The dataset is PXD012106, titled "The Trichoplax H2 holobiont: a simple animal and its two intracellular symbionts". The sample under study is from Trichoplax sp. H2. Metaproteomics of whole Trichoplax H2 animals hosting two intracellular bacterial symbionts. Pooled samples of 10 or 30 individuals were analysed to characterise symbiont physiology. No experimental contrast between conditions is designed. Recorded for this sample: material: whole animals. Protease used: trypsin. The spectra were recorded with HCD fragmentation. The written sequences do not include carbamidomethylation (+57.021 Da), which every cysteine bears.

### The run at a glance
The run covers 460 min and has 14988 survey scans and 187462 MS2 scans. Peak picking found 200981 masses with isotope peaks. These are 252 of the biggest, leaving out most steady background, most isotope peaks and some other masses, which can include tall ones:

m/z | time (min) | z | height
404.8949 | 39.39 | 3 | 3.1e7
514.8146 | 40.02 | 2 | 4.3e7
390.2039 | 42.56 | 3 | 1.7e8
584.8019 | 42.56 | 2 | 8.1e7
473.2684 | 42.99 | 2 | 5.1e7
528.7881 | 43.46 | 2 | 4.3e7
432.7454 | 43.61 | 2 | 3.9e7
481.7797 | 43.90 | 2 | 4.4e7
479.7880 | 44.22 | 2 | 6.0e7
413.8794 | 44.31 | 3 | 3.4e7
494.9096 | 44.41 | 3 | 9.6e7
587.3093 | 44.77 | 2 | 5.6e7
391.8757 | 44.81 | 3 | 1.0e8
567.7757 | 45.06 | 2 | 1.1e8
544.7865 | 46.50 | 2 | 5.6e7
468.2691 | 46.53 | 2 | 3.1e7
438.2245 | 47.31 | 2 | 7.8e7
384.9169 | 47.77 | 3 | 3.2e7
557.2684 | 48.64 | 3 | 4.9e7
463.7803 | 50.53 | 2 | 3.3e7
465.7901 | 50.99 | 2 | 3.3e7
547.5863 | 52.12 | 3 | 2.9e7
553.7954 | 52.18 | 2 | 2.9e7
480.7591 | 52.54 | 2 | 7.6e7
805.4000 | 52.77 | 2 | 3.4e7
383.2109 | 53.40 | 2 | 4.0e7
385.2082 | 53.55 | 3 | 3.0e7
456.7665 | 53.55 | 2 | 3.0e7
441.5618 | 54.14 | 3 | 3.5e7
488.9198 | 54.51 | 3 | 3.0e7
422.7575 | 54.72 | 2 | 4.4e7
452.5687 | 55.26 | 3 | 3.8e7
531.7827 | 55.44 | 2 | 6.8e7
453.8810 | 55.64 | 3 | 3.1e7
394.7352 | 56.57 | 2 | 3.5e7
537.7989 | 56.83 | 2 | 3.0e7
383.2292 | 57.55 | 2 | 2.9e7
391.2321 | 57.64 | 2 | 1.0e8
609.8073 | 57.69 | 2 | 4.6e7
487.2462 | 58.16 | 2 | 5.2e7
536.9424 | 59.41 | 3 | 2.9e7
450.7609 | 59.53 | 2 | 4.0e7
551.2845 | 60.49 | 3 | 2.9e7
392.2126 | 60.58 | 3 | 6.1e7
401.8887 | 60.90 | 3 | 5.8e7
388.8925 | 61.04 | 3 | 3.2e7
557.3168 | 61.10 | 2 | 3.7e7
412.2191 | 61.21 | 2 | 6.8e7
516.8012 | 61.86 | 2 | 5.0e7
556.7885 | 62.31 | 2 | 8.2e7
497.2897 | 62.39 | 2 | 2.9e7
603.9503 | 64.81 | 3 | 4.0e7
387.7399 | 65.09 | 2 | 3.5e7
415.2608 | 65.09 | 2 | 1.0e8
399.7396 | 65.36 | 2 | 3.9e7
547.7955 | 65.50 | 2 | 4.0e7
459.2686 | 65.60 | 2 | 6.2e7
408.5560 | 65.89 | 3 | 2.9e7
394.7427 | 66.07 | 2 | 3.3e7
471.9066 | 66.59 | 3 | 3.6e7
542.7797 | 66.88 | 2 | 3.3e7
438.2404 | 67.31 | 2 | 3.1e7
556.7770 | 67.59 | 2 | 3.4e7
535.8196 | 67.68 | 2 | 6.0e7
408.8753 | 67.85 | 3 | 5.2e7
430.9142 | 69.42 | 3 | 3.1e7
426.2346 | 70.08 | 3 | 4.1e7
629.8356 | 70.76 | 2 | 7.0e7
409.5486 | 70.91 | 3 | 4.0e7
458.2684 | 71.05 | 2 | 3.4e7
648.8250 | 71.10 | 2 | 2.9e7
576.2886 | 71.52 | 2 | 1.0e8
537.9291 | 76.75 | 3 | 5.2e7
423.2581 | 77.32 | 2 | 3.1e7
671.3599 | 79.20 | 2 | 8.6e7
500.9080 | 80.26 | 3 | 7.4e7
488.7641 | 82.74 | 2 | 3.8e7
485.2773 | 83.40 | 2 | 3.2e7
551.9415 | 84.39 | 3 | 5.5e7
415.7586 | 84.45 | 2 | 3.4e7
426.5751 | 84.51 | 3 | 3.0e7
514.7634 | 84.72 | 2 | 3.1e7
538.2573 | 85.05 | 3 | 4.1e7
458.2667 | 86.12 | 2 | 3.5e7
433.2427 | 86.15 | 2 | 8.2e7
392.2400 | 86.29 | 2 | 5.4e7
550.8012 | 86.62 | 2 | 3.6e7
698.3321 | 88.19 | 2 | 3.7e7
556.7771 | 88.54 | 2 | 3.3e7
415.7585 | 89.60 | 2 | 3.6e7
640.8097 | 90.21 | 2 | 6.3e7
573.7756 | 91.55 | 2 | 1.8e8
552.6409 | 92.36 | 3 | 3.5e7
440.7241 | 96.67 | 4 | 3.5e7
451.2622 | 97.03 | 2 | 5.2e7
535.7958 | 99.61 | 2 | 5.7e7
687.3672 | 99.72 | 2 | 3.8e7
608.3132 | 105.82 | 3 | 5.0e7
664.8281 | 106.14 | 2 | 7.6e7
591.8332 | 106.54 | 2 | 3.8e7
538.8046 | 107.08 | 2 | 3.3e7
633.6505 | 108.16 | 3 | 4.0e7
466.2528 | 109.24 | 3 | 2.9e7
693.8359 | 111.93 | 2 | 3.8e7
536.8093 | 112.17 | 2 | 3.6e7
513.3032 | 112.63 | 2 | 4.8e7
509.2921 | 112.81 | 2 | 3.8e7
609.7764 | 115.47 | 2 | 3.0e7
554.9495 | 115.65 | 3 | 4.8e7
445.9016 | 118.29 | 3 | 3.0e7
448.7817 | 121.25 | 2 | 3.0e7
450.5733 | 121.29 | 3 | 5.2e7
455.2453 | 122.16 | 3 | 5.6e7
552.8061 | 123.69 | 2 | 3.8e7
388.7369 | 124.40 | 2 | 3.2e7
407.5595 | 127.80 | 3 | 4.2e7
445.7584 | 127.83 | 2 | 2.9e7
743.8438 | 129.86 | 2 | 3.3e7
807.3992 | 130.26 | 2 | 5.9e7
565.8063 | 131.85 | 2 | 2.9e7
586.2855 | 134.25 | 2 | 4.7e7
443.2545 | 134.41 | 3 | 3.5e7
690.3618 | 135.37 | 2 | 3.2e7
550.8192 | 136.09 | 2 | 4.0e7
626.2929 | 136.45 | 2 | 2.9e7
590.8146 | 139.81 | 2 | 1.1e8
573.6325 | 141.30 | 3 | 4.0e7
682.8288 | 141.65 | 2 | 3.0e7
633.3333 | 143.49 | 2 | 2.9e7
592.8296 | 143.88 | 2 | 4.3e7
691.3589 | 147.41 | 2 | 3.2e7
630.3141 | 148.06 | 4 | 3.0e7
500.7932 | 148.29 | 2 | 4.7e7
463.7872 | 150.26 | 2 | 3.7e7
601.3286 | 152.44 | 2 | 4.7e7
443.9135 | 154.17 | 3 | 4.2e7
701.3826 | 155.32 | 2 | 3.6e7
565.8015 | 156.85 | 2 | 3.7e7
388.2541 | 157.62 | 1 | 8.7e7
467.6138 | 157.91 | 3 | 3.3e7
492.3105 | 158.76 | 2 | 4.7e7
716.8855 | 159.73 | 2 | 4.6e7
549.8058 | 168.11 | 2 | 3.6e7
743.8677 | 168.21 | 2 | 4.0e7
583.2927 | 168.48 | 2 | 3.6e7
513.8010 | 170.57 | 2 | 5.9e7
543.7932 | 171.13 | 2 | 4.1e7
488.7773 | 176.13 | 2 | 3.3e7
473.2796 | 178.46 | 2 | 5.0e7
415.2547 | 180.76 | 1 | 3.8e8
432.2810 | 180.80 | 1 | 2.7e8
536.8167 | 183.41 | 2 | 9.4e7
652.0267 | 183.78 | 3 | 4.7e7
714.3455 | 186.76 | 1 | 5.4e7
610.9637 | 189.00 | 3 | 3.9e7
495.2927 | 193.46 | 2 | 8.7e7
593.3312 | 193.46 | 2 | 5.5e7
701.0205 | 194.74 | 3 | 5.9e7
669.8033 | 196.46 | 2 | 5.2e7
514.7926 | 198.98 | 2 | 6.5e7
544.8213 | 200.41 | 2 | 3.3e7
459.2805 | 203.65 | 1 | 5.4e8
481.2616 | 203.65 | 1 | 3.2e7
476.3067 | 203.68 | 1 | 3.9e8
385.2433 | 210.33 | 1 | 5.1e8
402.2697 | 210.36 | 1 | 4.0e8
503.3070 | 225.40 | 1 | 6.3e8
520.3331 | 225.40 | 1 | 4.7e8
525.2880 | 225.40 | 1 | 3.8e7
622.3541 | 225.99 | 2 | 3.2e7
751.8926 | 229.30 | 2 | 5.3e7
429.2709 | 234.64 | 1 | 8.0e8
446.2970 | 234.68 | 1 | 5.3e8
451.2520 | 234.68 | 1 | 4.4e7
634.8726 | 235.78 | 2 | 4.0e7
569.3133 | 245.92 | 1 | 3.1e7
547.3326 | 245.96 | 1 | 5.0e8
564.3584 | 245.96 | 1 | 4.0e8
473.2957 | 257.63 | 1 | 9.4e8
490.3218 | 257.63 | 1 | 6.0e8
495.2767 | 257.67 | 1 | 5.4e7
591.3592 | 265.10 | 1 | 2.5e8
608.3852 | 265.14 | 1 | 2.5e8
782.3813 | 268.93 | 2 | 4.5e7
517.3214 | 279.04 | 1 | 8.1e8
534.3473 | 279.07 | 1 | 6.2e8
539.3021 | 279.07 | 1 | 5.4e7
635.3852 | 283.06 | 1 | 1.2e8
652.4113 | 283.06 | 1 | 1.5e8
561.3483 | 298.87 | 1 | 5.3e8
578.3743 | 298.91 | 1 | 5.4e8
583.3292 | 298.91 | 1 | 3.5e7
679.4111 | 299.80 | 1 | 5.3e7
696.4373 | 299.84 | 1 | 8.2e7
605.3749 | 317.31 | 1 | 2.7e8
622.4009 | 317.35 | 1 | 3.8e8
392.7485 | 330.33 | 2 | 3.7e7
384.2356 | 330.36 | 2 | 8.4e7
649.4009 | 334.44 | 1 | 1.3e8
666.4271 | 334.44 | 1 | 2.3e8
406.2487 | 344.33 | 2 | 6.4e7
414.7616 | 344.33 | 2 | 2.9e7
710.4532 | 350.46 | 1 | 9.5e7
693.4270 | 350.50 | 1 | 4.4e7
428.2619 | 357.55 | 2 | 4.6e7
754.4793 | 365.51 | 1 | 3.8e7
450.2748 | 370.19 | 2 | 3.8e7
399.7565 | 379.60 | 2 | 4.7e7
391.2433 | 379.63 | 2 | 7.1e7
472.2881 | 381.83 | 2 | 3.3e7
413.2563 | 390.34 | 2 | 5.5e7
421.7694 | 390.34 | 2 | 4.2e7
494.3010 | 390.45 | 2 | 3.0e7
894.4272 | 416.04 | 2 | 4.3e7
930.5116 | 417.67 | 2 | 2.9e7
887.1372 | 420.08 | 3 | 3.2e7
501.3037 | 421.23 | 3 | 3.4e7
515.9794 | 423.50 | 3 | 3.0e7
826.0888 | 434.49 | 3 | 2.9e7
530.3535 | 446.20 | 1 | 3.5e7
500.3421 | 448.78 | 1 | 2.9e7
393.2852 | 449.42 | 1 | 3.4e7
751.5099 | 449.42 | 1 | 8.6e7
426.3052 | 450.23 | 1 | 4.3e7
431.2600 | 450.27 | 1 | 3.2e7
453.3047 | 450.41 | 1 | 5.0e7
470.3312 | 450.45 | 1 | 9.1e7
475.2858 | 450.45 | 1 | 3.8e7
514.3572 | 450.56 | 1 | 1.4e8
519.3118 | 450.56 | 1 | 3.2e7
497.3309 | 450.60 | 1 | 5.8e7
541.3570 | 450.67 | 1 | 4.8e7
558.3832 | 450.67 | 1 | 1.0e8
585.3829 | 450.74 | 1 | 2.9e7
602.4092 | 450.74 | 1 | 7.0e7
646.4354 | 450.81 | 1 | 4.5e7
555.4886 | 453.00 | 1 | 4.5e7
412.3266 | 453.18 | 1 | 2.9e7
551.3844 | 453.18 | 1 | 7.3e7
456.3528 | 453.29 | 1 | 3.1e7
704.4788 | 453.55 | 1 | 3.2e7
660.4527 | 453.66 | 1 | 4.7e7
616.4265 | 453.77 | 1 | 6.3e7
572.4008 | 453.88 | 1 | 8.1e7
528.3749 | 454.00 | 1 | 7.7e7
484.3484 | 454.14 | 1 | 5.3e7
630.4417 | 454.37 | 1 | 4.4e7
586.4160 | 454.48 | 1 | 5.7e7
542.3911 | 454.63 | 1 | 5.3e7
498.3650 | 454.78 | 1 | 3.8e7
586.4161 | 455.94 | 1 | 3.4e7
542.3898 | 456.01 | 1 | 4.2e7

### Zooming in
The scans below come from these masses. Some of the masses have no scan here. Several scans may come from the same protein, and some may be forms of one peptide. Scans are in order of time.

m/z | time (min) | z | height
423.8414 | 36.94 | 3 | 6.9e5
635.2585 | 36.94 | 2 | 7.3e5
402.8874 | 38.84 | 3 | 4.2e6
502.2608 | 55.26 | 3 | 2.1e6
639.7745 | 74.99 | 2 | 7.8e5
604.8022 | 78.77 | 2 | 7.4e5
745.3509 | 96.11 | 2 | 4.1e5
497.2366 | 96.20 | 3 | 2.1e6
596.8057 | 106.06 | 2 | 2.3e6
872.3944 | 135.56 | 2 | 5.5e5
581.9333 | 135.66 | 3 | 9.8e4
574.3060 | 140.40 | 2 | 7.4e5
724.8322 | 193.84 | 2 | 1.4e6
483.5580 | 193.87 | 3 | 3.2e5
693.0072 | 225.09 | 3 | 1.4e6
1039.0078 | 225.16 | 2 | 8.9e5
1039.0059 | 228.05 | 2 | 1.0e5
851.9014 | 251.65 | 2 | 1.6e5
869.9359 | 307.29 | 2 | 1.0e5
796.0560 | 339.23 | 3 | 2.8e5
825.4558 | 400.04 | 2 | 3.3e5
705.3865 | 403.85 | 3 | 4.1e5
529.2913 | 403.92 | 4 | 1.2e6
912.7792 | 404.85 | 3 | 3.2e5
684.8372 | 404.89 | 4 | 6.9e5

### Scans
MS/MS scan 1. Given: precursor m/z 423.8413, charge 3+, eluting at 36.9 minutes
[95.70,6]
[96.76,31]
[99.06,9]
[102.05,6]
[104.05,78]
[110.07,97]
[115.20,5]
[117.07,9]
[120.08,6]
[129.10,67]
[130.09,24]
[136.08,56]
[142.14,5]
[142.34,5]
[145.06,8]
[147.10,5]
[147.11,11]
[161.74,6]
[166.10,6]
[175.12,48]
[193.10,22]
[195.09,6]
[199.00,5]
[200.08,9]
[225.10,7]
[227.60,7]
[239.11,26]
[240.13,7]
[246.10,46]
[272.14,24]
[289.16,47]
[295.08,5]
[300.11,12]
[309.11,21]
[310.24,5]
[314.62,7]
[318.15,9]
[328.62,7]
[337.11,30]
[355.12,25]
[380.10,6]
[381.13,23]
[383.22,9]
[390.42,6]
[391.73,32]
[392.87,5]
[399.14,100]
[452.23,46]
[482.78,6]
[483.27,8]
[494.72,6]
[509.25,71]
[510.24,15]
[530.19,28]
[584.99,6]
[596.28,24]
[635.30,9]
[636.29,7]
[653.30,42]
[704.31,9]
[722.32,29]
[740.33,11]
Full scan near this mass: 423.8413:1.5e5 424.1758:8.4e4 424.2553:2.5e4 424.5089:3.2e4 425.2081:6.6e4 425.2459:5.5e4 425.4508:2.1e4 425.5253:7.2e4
Leading candidate: HTCMSGSGYNR
Reliability: near certain
Alternatives: none in contention
Peak identities: 104.05 [imm. M], 110.07 [imm. H], 117.07 [internal SG-CO], 136.08 [imm. Y], 145.06 [internal SG], 175.12 [y1], 200.08 [b3++], 239.11 [b2], 272.14 [y2-NH3], 289.16 [y2], 300.11 [b5-H2O++], 309.11 [b5++], 318.15 [y6-H2O++], 328.62 [b6-H2O++], 381.13 [b7++], 399.14 [b3], 452.23 [y3], 509.25 [y4], 530.19 [b4], 596.28 [y5], 635.30 [y6-H2O], 653.30 [y6], 722.32 [y7-H2O], 740.33 [y7]

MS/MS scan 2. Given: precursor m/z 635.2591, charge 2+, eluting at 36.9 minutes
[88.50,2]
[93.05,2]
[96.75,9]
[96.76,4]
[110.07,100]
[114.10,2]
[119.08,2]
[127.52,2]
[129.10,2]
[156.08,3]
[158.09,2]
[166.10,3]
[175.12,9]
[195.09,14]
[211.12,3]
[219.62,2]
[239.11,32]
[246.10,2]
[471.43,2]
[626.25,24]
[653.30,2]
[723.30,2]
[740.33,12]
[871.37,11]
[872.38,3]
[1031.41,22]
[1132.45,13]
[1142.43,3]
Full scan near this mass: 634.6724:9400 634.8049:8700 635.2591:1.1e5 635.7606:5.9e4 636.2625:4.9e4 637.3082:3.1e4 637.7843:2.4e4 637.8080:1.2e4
Same neutral mass as scan 1, at another charge and at about the same time. Shared peaks include that scan's b2, y1, y6 and y7.
Leading candidate: HTCMSGSGYNR
Reliability: near certain
Alternatives: none in contention
Peak identities: 110.07 [imm. H], 158.09 [y1-NH3], 175.12 [y1], 211.12 [a2], 239.11 [b2], 626.25 [precursor-H2O++], 653.30 [y6], 723.30 [y7-NH3], 740.33 [y7], 871.37 [y8], 1031.41 [y9], 1132.45 [y10]

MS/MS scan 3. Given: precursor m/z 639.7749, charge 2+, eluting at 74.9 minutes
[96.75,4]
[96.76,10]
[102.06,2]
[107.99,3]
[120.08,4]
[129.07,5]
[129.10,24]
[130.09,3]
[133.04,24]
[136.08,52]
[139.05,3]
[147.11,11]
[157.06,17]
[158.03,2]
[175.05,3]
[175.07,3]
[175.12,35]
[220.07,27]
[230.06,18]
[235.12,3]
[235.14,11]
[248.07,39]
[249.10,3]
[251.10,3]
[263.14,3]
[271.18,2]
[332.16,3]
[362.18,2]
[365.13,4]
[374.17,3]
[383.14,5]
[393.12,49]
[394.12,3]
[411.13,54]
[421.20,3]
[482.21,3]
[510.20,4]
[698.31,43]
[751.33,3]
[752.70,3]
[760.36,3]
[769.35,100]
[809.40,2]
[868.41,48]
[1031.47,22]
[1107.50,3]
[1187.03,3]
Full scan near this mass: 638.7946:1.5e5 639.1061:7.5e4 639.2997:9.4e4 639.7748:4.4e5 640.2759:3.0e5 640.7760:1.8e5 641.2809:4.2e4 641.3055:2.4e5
Leading candidate: CSYVAGSYTDR
Reliability: near certain
Alternatives: none in contention
Peak identities: 129.07 [internal AG], 133.04 [a1], 136.08 [imm. Y], 175.12 [y1], 220.07 [a2], 230.06 [b2-H2O], 235.14 [internal YV-CO], 248.07 [b2], 251.10 [internal SY], 263.14 [internal YV], 374.17 [y3-NH3], 383.14 [a3], 393.12 [b3-H2O], 411.13 [b3], 421.20 [internal SYVA], 482.21 [a4], 510.20 [b4], 698.31 [y6], 751.33 [y7-H2O], 769.35 [y7], 868.41 [y8], 1031.47 [y9]

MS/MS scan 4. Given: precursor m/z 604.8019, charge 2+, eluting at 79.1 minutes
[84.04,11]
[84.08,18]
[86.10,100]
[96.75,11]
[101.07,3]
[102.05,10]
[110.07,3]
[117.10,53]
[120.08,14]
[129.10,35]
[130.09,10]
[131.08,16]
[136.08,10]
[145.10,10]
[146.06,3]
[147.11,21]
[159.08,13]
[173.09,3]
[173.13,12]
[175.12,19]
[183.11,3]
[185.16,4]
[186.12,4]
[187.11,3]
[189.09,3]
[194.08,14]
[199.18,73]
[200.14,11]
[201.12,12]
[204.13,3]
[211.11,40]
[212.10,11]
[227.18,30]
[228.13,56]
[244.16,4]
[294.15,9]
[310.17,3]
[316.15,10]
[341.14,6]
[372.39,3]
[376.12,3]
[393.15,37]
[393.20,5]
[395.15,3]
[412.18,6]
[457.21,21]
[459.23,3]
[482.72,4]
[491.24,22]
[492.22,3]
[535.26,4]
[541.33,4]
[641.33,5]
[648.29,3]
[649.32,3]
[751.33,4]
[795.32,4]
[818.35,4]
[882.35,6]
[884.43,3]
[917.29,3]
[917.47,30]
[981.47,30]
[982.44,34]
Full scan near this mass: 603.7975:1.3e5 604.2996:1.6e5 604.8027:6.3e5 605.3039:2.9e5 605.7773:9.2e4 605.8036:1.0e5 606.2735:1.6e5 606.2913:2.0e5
Leading candidate: VQPNEAIYM(ox)K
Reliability: near certain
Alternatives: none in contention
Peak identities: 84.04 [imm. E-H2O], 84.08 [imm. K-NH3], 86.10 [imm. L/I], 101.07 [imm. Q], 102.05 [imm. E], 129.10 [y1-H2O], 130.09 [y1-NH3], 136.08 [imm. Y], 147.11 [y1], 200.14 [a2], 211.11 [b2-NH3], 228.13 [b2], 294.15 [y2], 341.14 [internal PNE], 412.18 [internal PNEA], 457.21 [y3], 482.72 [y8-NH3++], 491.24 [y8++], 641.33 [y5], 884.43 [y7], 917.47 [y8-CH4SO], 981.47 [y8]

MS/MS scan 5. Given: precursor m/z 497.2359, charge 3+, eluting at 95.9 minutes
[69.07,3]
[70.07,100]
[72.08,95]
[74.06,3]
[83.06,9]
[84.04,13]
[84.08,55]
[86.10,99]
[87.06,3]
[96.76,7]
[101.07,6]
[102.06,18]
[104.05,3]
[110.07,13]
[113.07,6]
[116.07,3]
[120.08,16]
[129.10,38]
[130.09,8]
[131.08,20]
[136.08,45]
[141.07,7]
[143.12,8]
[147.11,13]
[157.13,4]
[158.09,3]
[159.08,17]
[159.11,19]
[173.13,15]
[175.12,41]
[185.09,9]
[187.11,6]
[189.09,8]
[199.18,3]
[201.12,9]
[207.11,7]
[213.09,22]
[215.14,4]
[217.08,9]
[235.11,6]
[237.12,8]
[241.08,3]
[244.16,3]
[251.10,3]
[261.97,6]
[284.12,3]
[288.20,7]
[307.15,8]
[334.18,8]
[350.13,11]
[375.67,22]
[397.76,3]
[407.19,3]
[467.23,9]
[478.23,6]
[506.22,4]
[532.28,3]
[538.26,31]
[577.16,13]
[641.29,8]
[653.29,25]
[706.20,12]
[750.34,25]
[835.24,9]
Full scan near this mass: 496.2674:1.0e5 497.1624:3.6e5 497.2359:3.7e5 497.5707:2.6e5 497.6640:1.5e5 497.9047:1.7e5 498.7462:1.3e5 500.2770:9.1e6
Leading candidate: YKDAYVPDAYER
Reliability: near certain
Alternatives: none in contention
Peak identities: 70.07 [imm. P], 72.08 [imm. V], 84.04 [imm. E-H2O], 84.08 [imm. K-NH3], 102.06 [imm. E], 136.08 [imm. Y], 158.09 [y1-NH3], 175.12 [y1], 185.09 [internal PD-CO], 207.11 [internal AY-CO], 213.09 [internal PD], 235.11 [internal AY], 284.12 [internal PDA], 334.18 [internal AYV], 350.13 [internal DAY], 375.67 [y6++], 407.19 [b3], 467.23 [y3], 478.23 [b4], 538.26 [y4], 641.29 [b5], 653.29 [y5], 750.34 [y6]

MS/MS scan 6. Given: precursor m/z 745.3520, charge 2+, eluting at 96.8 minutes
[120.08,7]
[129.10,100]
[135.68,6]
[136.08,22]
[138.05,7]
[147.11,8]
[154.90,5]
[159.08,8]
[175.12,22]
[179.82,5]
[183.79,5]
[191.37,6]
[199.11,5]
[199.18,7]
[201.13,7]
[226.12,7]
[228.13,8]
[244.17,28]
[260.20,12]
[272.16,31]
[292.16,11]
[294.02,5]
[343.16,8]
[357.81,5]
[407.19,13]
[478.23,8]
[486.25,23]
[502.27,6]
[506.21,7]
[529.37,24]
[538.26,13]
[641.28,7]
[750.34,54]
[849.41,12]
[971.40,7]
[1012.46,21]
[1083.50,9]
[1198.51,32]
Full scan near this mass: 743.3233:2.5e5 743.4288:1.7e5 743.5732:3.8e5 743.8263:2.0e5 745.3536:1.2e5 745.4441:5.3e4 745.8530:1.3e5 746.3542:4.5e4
Same neutral mass as scan 5, in a different charge state. Recurring here: that scan's b3, b4, y1, y4 and y6.
Leading candidate: YKDAYVPDAYER
Reliability: near certain
Alternatives: none in contention
Peak identities: 136.08 [imm. Y], 175.12 [y1], 292.16 [b2], 407.19 [b3], 478.23 [b4], 538.26 [y4], 750.34 [y6], 849.41 [y7], 1012.46 [y8], 1083.50 [y9], 1198.51 [y10]

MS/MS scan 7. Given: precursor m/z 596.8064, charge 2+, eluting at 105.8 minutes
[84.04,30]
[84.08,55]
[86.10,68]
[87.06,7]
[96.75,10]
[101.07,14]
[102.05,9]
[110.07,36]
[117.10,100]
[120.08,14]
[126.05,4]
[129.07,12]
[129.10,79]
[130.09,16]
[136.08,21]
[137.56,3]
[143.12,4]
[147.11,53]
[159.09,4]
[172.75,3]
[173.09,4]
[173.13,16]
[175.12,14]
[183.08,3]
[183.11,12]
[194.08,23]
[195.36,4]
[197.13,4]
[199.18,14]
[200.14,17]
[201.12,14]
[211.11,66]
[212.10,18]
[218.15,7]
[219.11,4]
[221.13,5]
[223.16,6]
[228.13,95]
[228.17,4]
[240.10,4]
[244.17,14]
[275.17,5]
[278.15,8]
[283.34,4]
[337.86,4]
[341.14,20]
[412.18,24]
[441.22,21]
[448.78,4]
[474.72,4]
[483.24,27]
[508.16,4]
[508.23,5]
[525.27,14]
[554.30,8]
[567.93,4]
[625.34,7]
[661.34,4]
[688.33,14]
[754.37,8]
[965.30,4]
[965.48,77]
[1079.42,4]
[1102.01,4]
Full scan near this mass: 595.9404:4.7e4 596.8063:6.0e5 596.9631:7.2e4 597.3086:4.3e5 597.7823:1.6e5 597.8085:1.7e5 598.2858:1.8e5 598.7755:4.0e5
Relative to scan 4, the neutral mass is about 15.99 Da lighter. Recurring here: scan 4's b2 and y1. Moved by the same mass, divided by the ion's charge: that scan's y2 to 278.15, y3 to 441.22, y5 to 625.34, y8 to 965.48, y8++ to 483.24.
Leading candidate: VQPNEAIYMK
Reliability: near certain
Alternatives: none in contention
Peak identities: 84.04 [imm. E-H2O], 84.08 [imm. K-NH3], 86.10 [imm. L/I], 87.06 [imm. N], 101.07 [imm. Q], 102.05 [imm. E], 129.10 [y1-H2O], 130.09 [y1-NH3], 136.08 [imm. Y], 147.11 [y1], 200.14 [a2], 211.11 [b2-NH3], 212.10 [internal PN], 228.13 [b2], 278.15 [y2], 341.14 [internal PNE], 412.18 [internal PNEA], 441.22 [y3], 483.24 [y8++], 525.27 [internal PNEAI], 554.30 [y4], 625.34 [y5], 688.33 [internal PNEAIY], 754.37 [y6], 965.48 [y8]

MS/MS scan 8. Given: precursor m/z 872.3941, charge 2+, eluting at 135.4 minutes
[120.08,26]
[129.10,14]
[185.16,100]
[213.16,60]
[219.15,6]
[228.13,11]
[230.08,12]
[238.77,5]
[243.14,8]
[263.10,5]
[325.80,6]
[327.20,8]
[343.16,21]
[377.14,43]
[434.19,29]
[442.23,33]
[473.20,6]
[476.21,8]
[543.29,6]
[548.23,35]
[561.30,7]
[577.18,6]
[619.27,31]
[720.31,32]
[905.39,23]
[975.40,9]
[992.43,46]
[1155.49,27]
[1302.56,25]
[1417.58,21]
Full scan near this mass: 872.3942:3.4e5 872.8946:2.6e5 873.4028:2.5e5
Leading candidate: VLNDFYSGQTANKDGD
Reliability: near certain
Alternatives: none in contention
Peak identities: 120.08 [imm. F], 185.16 [a2], 213.16 [b2], 228.13 [internal LN], 230.08 [internal ND], 243.14 [internal NK], 263.10 [internal DF], 327.20 [b3], 343.16 [internal LND], 377.14 [internal NDF], 434.19 [y4], 442.23 [b4], 548.23 [y5], 619.27 [y6], 720.31 [y7], 905.39 [y9], 975.40 [y10-NH3], 992.43 [y10], 1155.49 [y11], 1302.56 [y12], 1417.58 [y13]

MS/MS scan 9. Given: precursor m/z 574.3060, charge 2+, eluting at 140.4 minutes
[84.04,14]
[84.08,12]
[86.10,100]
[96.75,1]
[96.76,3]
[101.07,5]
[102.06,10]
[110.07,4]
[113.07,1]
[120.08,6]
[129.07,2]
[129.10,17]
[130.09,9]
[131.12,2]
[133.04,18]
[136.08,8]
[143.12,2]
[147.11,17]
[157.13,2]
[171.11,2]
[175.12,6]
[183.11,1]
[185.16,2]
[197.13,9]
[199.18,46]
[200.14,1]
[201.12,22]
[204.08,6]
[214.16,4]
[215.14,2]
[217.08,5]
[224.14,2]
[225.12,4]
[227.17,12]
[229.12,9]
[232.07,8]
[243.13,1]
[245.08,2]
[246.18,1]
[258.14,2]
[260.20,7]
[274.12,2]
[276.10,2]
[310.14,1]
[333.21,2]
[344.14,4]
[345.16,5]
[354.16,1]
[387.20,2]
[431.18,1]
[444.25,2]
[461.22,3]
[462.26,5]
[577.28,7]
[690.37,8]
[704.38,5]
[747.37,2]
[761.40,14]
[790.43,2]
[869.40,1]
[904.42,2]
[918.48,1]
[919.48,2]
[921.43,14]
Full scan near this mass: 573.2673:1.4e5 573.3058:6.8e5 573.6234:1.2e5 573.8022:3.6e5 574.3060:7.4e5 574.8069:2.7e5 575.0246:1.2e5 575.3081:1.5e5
Leading candidate: LLCAIDESVK
Reliability: near certain
Alternatives: none in contention
Peak identities: 84.04 [imm. E-H2O], 84.08 [imm. K-NH3], 86.10 [imm. L/I], 102.06 [imm. E], 129.10 [y1-H2O], 130.09 [y1-NH3], 133.04 [imm. C(cam)], 147.11 [y1], 199.18 [a2], 201.12 [internal ID-CO], 204.08 [internal CA-CO], 217.08 [internal ES], 227.17 [b2], 229.12 [internal ID], 232.07 [internal CA], 245.08 [internal DE], 246.18 [y2], 274.12 [internal LC], 333.21 [y3], 345.16 [internal LCA], 387.20 [b3], 431.18 [internal DESV], 444.25 [y4-H2O], 461.22 [y8++], 462.26 [y4], 577.28 [y5], 690.37 [y6], 761.40 [y7], 904.42 [y8-NH3], 921.43 [y8]

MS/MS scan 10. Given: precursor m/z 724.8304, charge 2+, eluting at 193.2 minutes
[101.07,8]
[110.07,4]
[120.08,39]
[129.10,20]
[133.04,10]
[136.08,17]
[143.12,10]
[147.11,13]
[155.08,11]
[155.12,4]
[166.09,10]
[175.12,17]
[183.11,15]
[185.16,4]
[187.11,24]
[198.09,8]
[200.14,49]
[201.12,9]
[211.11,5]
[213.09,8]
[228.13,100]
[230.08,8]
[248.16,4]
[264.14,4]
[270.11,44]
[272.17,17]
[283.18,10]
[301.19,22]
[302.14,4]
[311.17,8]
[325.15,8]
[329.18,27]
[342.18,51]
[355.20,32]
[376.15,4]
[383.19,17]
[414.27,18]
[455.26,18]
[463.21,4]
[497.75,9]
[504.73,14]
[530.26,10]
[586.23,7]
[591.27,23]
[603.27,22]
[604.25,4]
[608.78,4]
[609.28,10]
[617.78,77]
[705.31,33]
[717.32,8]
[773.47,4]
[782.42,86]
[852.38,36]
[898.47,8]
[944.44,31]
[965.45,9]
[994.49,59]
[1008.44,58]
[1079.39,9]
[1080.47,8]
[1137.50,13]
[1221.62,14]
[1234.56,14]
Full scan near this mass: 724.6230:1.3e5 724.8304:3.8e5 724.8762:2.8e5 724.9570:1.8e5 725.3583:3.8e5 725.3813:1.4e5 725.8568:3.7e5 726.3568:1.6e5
Leading candidate: DVPGDIFNGACQR
Reliability: near certain
Alternatives: none in contention
Peak identities: 101.07 [imm. Q], 120.08 [imm. F], 133.04 [imm. C(cam)], 175.12 [y1], 187.11 [a2], 270.11 [internal PGD], 383.19 [internal PGDI], 463.21 [y3], 530.26 [internal PGDIF], 591.27 [y5], 608.78 [y11-H2O++], 609.28 [y11-NH3++], 617.78 [y11++], 705.31 [y6], 852.38 [y7], 965.45 [y8], 1080.47 [y9], 1137.50 [y10], 1234.56 [y11]
Likely co-fragmented peptide: NLNLPDPGLNEPR (2+), giving 228.13 [b2], 272.17 [y2], 342.18 [b3], 455.26 [b4], 782.42 [y7], 994.49 [y9], 1221.62 [y11]

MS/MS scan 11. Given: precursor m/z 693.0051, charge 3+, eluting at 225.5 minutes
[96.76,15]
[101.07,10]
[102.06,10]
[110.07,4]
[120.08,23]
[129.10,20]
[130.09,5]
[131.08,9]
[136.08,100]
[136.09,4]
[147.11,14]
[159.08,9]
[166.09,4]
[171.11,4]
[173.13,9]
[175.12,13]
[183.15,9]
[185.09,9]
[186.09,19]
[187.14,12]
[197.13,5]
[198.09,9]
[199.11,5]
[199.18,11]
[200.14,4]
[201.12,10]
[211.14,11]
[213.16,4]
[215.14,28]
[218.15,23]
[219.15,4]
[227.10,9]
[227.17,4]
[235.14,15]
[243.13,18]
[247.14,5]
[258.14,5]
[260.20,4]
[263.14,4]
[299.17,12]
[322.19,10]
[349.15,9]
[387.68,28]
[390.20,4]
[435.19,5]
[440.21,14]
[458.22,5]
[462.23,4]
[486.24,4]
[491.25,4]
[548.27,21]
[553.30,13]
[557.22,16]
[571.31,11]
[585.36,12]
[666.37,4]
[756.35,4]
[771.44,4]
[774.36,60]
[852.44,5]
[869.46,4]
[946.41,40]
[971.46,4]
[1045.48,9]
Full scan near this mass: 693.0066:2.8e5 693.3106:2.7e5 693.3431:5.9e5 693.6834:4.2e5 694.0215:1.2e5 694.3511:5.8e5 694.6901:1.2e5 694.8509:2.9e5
Leading candidate: LENTILGQYVGDPEGTGDAK
Reliability: near certain
Alternatives: none in contention
Peak identities: 101.07 [imm. Q], 102.06 [imm. E], 129.10 [y1-H2O], 130.09 [y1-NH3], 131.08 [internal GT-CO], 136.08 [imm. Y], 147.11 [y1], 159.08 [internal GT], 171.11 [internal LG], 186.09 [internal GQ], 199.11 [internal PE-CO], 199.18 [internal IL-CO], 200.14 [y2-H2O], 201.12 [y2-NH3], 215.14 [a2], 218.15 [y2], 227.10 [internal PE], 227.17 [internal IL], 235.14 [internal YV-CO], 243.13 [b2], 263.14 [internal YV], 299.17 [internal LGQ], 349.15 [internal GQY], 387.68 [y8++], 390.20 [y4], 435.19 [internal YVGD], 440.21 [b4-H2O], 458.22 [b4], 462.23 [internal LGQY], 491.25 [y5], 548.27 [y6], 553.30 [b5-H2O], 557.22 [internal PEGTGD], 571.31 [b5], 756.35 [y8-H2O], 774.36 [y8], 852.44 [b8-NH3], 946.41 [y10], 1045.48 [y11]

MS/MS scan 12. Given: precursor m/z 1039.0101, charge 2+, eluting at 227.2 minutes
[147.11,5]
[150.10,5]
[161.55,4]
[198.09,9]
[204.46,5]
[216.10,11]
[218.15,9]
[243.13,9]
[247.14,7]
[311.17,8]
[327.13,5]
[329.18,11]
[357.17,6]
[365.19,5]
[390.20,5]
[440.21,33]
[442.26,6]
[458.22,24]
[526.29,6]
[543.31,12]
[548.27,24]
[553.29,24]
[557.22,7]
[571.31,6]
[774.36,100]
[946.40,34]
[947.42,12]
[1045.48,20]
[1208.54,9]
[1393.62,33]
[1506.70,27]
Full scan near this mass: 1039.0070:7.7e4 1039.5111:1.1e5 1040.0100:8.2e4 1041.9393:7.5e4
Same neutral mass as scan 11, in a different charge state, but 2 min later. Shared peaks include that scan's b5, y1, y2, y4, y6, y8, y10 and y11.
Leading candidate: LENTILGQYVGDPEGTGDAK
Reliability: near certain
Alternatives: none in contention
Peak identities: 147.11 [y1], 198.09 [internal NT-H2O], 216.10 [internal NT], 218.15 [y2], 243.13 [b2], 329.18 [a3], 357.17 [b3], 390.20 [y4], 440.21 [b4-H2O], 442.26 [internal NTIL], 458.22 [b4], 543.31 [a5], 548.27 [y6], 553.29 [b5-H2O], 557.22 [internal PEGTGD], 571.31 [b5], 774.36 [y8], 946.40 [y10], 1045.48 [y11], 1208.54 [y12], 1393.62 [y14], 1506.70 [y15]

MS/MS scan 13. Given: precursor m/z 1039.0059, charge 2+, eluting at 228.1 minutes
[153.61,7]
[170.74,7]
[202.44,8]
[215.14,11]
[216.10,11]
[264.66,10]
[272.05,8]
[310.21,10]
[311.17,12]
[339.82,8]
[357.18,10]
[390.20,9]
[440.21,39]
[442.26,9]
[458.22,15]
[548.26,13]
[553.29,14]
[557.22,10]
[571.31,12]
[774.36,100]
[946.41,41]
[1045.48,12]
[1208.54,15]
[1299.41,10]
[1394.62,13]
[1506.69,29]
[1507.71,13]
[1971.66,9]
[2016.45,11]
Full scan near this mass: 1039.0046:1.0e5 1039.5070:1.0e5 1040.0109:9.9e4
The same neutral mass as scan 11, at another charge, but 3 min later. Shared peaks include that scan's b4, b5, y4, y6, y8, y10 and y11.
Leading candidate: LENTILGQYVGDPEGTGDAK
Reliability: very likely
Alternatives: none in contention
Peak identities: 215.14 [a2], 216.10 [internal NT], 357.18 [b3], 390.20 [y4], 440.21 [b4-H2O], 458.22 [b4], 548.26 [y6], 553.29 [b5-H2O], 557.22 [internal PEGTGD], 571.31 [b5], 774.36 [y8], 946.41 [y10], 1045.48 [y11], 1208.54 [y12], 1506.69 [y15]

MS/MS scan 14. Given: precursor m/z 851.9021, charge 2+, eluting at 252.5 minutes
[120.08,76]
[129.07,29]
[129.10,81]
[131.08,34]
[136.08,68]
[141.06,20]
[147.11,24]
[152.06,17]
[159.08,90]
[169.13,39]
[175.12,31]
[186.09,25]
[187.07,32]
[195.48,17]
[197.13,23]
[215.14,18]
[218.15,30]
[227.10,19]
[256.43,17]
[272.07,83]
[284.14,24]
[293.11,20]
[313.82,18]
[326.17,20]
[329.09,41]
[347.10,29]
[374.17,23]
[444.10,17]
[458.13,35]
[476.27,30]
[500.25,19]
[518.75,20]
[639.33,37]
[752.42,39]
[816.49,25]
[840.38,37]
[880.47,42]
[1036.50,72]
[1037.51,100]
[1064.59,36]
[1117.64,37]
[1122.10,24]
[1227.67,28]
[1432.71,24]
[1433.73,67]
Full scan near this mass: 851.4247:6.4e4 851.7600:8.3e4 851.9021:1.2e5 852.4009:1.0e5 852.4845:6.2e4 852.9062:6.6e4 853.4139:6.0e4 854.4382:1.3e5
Leading candidate: no reliable match

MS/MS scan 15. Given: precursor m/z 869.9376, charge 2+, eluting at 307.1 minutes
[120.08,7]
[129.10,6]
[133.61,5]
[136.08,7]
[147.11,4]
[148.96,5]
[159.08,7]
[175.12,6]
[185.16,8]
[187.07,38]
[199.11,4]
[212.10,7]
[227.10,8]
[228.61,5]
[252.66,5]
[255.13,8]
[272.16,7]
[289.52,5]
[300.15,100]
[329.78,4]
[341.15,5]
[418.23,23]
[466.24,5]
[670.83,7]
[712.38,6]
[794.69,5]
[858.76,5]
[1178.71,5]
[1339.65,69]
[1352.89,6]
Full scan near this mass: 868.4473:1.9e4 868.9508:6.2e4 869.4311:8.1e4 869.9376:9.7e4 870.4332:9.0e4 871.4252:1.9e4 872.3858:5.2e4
Leading candidate: DALVPENTWFVGYAR at M+1
Reliability: very likely
Alternatives: none in contention
Peak identities: 120.08 [imm. F], 136.08 [imm. Y], 159.08 [a2], 175.12 [y1], 187.07 [b2], 199.11 [internal PE-CO], 227.10 [internal PE], 272.16 [a3], 300.15 [b3], 341.15 [internal PEN], 466.24 [y4], 712.38 [y6], 1339.65 [y11]

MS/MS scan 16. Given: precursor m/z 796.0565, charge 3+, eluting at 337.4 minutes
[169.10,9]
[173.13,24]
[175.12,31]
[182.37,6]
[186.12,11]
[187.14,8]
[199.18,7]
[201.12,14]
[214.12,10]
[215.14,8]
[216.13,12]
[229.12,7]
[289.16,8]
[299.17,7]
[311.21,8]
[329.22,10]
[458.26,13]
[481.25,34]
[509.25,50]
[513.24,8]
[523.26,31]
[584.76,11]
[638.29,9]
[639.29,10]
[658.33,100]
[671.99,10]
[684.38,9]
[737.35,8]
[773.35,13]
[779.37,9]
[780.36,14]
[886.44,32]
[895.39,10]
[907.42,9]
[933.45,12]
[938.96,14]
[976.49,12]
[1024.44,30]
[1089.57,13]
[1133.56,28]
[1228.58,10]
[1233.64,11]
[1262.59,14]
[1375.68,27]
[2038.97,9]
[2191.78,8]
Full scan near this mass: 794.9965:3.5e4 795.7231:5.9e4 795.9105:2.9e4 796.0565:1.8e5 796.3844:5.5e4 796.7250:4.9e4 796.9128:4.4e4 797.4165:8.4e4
Leading candidate: none found

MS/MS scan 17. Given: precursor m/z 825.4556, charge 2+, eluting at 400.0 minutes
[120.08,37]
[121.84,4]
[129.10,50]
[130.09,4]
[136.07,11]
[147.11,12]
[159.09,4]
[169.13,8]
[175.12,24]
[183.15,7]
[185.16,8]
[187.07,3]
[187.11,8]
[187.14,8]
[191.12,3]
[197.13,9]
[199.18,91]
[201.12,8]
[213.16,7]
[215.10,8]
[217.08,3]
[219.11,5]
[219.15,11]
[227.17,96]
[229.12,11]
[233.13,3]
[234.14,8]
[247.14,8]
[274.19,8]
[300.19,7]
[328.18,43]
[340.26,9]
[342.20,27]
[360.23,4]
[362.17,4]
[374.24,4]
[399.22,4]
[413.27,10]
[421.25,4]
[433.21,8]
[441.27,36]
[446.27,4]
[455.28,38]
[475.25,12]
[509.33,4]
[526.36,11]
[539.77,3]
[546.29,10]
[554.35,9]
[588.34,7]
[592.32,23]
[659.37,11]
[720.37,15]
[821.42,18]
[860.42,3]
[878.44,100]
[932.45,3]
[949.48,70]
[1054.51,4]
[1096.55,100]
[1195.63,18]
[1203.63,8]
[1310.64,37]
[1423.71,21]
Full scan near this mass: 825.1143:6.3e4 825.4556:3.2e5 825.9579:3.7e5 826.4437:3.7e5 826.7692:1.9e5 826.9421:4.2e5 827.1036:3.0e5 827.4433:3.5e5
Leading candidate: LLLDVFAGTQGNFVR
Reliability: near certain
Alternatives: none in contention
Peak identities: 120.08 [imm. F], 175.12 [y1], 187.11 [internal DV-CO], 191.12 [internal FA-CO], 199.18 [a2], 201.12 [internal LD-CO], 215.10 [internal DV], 219.11 [internal FA], 219.15 [internal VF-CO], 227.17 [b2], 229.12 [internal LD], 247.14 [internal VF], 274.19 [y2], 328.18 [internal LDV], 340.26 [b3], 342.20 [internal LLD], 362.17 [internal DVF], 421.25 [y3], 433.21 [internal DVFA], 441.27 [internal LLDV], 455.28 [b4], 475.25 [internal LDVF], 526.36 [a5], 539.77 [y10-H2O++], 554.35 [b5], 592.32 [y5], 720.37 [y6], 821.42 [y7], 860.42 [y8-H2O], 878.44 [y8], 932.45 [y9-NH3], 949.48 [y9], 1096.55 [y10], 1195.63 [y11], 1310.64 [y12], 1423.71 [y13]

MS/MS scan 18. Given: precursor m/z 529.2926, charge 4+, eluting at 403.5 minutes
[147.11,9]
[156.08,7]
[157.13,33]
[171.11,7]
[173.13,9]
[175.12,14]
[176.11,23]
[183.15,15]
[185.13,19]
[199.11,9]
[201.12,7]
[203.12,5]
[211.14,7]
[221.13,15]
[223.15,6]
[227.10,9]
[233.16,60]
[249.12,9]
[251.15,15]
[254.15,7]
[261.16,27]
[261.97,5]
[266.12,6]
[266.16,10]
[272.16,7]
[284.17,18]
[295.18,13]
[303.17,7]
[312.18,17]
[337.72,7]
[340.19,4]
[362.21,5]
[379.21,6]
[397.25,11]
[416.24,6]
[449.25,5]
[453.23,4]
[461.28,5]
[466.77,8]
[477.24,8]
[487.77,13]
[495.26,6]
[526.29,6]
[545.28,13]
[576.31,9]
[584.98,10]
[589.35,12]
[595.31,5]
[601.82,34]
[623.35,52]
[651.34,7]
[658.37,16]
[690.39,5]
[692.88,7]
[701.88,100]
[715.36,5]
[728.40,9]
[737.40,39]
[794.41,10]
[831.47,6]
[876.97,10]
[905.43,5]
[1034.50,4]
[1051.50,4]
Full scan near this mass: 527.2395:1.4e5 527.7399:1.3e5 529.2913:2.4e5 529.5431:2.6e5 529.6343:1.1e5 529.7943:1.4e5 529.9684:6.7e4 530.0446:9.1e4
Leading candidate: IFTPILHQIEQGNPELHK
Reliability: near certain
Alternatives: none in contention
Peak identities: 147.11 [y1], 171.11 [internal TP-CO], 176.11 [y4+++], 183.15 [internal PI-CO], 199.11 [internal TP], 211.14 [internal PI], 221.13 [internal FT-CO], 223.15 [internal LH-CO], 227.10 [internal PE], 233.16 [a2], 249.12 [internal FT], 251.15 [internal LH], 261.16 [b2], 266.12 [internal HQ], 266.16 [y2-H2O], 284.17 [y2], 303.17 [y5-H2O++], 312.18 [y5++], 340.19 [internal PEL], 362.21 [b3], 379.21 [internal LHQ], 397.25 [y3], 453.23 [y8-NH3++], 461.28 [internal PILH], 466.77 [b8-H2O++], 477.24 [y12+++], 526.29 [y4], 584.98 [y15+++], 589.35 [internal PILHQ], 623.35 [y5], 715.36 [y12++], 794.41 [y7], 876.97 [y15++], 905.43 [y8-NH3], 1051.50 [y9]

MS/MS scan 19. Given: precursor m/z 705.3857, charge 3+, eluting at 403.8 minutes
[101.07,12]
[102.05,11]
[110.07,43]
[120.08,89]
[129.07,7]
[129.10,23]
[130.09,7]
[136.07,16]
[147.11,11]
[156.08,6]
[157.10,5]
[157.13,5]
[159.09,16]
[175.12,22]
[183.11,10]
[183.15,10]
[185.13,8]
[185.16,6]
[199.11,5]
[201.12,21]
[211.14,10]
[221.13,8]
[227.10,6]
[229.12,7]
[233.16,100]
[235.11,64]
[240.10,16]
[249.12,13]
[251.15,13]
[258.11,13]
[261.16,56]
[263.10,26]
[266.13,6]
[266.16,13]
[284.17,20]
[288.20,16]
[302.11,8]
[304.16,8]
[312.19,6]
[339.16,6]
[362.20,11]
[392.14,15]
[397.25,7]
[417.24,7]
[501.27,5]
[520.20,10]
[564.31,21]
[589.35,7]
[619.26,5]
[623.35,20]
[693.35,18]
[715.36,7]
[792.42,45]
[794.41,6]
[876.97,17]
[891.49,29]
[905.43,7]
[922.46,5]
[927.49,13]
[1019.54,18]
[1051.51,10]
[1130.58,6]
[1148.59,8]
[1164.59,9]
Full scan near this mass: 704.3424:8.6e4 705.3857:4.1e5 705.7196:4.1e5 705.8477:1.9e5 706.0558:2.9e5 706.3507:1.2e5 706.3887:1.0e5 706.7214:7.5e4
Same neutral mass as scan 18, at another charge and at about the same time. Shared peaks include that scan's y1, y2, y3, y5, y7, y9, y12++ and y15++.
Leading candidate: IFTPILHQIEQGNPELHK
Reliability: near certain
Alternatives: none in contention
Peak identities: 101.07 [imm. Q], 102.05 [imm. E], 110.07 [imm. H], 120.08 [imm. F], 129.10 [y1-H2O], 130.09 [y1-NH3], 147.11 [y1], 183.15 [internal PI-CO], 199.11 [internal TP], 211.14 [internal PI], 221.13 [internal FT-CO], 227.10 [internal PE], 233.16 [a2], 240.10 [internal EQ-H2O], 249.12 [internal FT], 251.15 [internal LH], 258.11 [internal EQ], 261.16 [b2], 266.13 [internal HQ], 266.16 [y2-H2O], 284.17 [y2], 312.19 [internal TPI], 362.20 [b3], 397.25 [y3], 589.35 [internal PILHQ], 623.35 [y5], 715.36 [y12++], 794.41 [y7], 876.97 [y15++], 922.46 [y8], 927.49 [y16++], 1051.51 [y9], 1164.59 [y10]

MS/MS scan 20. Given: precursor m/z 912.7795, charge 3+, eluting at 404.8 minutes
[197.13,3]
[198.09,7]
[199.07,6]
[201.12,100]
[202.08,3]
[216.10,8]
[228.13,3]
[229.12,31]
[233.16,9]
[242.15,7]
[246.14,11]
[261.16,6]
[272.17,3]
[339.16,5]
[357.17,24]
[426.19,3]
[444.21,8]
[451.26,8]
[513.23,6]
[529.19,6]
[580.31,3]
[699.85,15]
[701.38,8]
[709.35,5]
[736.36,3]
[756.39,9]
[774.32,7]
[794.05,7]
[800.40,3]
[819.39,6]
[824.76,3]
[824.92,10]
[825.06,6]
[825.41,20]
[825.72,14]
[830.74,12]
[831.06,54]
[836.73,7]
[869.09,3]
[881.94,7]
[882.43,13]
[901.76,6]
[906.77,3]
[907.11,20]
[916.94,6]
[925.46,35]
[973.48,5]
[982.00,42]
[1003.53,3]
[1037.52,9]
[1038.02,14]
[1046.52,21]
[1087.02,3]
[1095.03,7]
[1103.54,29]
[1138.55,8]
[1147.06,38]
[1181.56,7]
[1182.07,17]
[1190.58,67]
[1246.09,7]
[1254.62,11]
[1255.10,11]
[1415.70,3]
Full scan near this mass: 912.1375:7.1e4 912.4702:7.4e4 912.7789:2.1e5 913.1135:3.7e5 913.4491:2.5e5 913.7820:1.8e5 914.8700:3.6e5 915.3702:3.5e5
Leading candidate: DLQSSNELSNHLSGLFREEELYR
Reliability: near certain
Alternatives: none in contention
Peak identities: 198.09 [internal QS-H2O], 201.12 [a2], 202.08 [internal SN], 216.10 [internal QS], 229.12 [b2], 233.16 [internal LF-CO], 242.15 [internal LQ], 261.16 [internal LF], 339.16 [b3-H2O], 357.17 [b3], 426.19 [b4-H2O], 444.21 [b4], 451.26 [y3], 513.23 [b5-H2O], 580.31 [y4], 699.85 [y11++], 709.35 [y5], 756.39 [y12++], 774.32 [b7], 794.05 [y20+++], 824.92 [y13++], 836.73 [y21+++], 881.94 [y14++], 882.43 [y14++ M+1], 906.77 [precursor-H2O+++], 907.11 [precursor-NH3+++], 916.94 [y15-NH3++], 925.46 [y15++], 973.48 [y16-NH3++], 982.00 [y16++], 1037.52 [y17-H2O++], 1038.02 [y17-NH3++], 1046.52 [y17++], 1095.03 [y18-NH3++], 1103.54 [y18++], 1138.55 [y19-NH3++], 1147.06 [y19++], 1181.56 [y20-H2O++], 1182.07 [y20-NH3++], 1190.58 [y20++], 1246.09 [y21-NH3++], 1254.62 [y21++]

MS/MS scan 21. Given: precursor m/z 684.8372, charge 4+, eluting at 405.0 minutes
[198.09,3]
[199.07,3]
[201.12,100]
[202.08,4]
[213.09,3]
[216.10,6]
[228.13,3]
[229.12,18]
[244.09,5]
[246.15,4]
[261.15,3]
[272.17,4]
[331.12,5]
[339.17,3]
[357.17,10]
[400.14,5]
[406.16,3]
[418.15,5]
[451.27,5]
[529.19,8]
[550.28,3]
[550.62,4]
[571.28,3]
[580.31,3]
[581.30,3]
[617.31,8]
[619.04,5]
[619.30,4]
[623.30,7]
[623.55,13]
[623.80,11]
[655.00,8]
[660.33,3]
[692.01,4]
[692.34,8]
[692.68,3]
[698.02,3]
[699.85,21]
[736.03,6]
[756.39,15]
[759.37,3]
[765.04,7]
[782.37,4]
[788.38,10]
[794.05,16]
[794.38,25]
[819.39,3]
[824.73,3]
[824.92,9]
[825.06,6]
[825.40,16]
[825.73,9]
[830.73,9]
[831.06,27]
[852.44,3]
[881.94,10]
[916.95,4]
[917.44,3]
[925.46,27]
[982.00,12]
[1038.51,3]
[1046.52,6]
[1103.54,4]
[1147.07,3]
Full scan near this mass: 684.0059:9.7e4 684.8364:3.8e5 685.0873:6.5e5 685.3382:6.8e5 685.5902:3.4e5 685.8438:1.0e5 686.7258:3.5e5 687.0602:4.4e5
The same neutral mass as scan 20, in a different charge state and at about the same time. The peaks in common include that scan's y13++, y14++, y15++, y16++, y17++, y18++, y19++ and y20+++.
Leading candidate: DLQSSNELSNHLSGLFREEELYR
Reliability: near certain
Alternatives: none in contention
Peak identities: 198.09 [internal QS-H2O], 201.12 [a2], 202.08 [internal SN], 216.10 [internal QS], 229.12 [b2], 244.09 [internal NE], 331.12 [internal SNE], 339.17 [b3-H2O], 357.17 [b3], 418.15 [internal SSNE], 451.27 [y3], 550.28 [y13+++], 550.62 [y13+++ M+1], 571.28 [y8++], 580.31 [y4], 617.31 [y15+++], 655.00 [y16+++], 698.02 [y17+++], 699.85 [y11++], 736.03 [y18+++], 756.39 [y12++], 765.04 [y19+++], 794.05 [y20+++], 794.38 [y20+++ M+1], 824.92 [y13++], 881.94 [y14++], 916.95 [y15-NH3++], 925.46 [y15++], 982.00 [y16++], 1046.52 [y17++], 1103.54 [y18++], 1147.07 [y19++]

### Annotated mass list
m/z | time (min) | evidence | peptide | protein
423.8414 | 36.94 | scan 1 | HTCMSGSGYNR | Glucose-6-phosphate 1-dehydrogenase (B3RUQ3)
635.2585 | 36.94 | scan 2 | HTCMSGSGYNR | Glucose-6-phosphate 1-dehydrogenase (B3RUQ3)
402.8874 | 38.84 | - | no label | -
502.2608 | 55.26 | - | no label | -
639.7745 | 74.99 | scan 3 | CSYVAGSYTDR | Glucose-6-phosphate 1-dehydrogenase (B3RUQ3)
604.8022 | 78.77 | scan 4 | VQPNEAIYM(ox)K | Glucose-6-phosphate 1-dehydrogenase (B3RUQ3)
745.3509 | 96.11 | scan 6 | YKDAYVPDAYER | Glucose-6-phosphate 1-dehydrogenase (B3RUQ3)
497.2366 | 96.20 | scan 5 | YKDAYVPDAYER | Glucose-6-phosphate 1-dehydrogenase (B3RUQ3)
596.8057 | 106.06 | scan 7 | VQPNEAIYMK | Glucose-6-phosphate 1-dehydrogenase (B3RUQ3)
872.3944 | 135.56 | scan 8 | VLNDFYSGQTANKDGD | AD domain-containing protein (B3RQN9)
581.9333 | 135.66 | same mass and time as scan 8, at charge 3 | VLNDFYSGQTANKDGD | AD domain-containing protein (B3RQN9)
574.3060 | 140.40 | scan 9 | LLCAIDESVK | AD domain-containing protein (B3RQN9)
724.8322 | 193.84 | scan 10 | DVPGDIFNGACQR | Glucose-6-phosphate 1-dehydrogenase (B3RUQ3)
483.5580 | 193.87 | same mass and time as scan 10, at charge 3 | DVPGDIFNGACQR | Glucose-6-phosphate 1-dehydrogenase (B3RUQ3)
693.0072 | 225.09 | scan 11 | LENTILGQYVGDPEGTGDAK | Glucose-6-phosphate 1-dehydrogenase (B3RUQ3)
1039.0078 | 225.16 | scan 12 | LENTILGQYVGDPEGTGDAK | Glucose-6-phosphate 1-dehydrogenase (B3RUQ3)
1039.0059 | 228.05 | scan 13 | LENTILGQYVGDPEGTGDAK | Glucose-6-phosphate 1-dehydrogenase (B3RUQ3)
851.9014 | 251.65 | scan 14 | no label | -
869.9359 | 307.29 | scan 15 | DALVPENTWFVGYAR at M+1 | Glucose-6-phosphate 1-dehydrogenase (B3RUQ3)
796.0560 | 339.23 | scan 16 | no label | -
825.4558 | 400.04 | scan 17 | LLLDVFAGTQGNFVR | Glucose-6-phosphate 1-dehydrogenase (B3RUQ3)
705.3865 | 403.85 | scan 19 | IFTPILHQIEQGNPELHK | Glucose-6-phosphate 1-dehydrogenase (B3RUQ3)
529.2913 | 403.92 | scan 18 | IFTPILHQIEQGNPELHK | Glucose-6-phosphate 1-dehydrogenase (B3RUQ3)
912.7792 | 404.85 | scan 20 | DLQSSNELSNHLSGLFREEELYR | Glucose-6-phosphate 1-dehydrogenase (B3RUQ3)
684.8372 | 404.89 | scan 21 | DLQSSNELSNHLSGLFREEELYR | Glucose-6-phosphate 1-dehydrogenase (B3RUQ3)

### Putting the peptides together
- Scans 1, 2, 3, 4, 5, 6, 7, 10, 11, 12, 13, 15, 17, 18, 19, 20 and 21: 10 peptides of Glucose-6-phosphate 1-dehydrogenase (TRIADDRAFT_24087, B3RUQ3, Trichoplax adhaerens). These scans cover residues 20-34, 67-77, 118-128, 138-160, 262-281, 337-349, 356-365, 390-416 and 426-443 of its 476 residues.
- Scans 8 and 9: 2 peptides of AD domain-containing protein (TRIADDRAFT_63807, B3RQN9, Trichoplax adhaerens). These scans cover residues 143-152 and 175-190 of its 190 residues.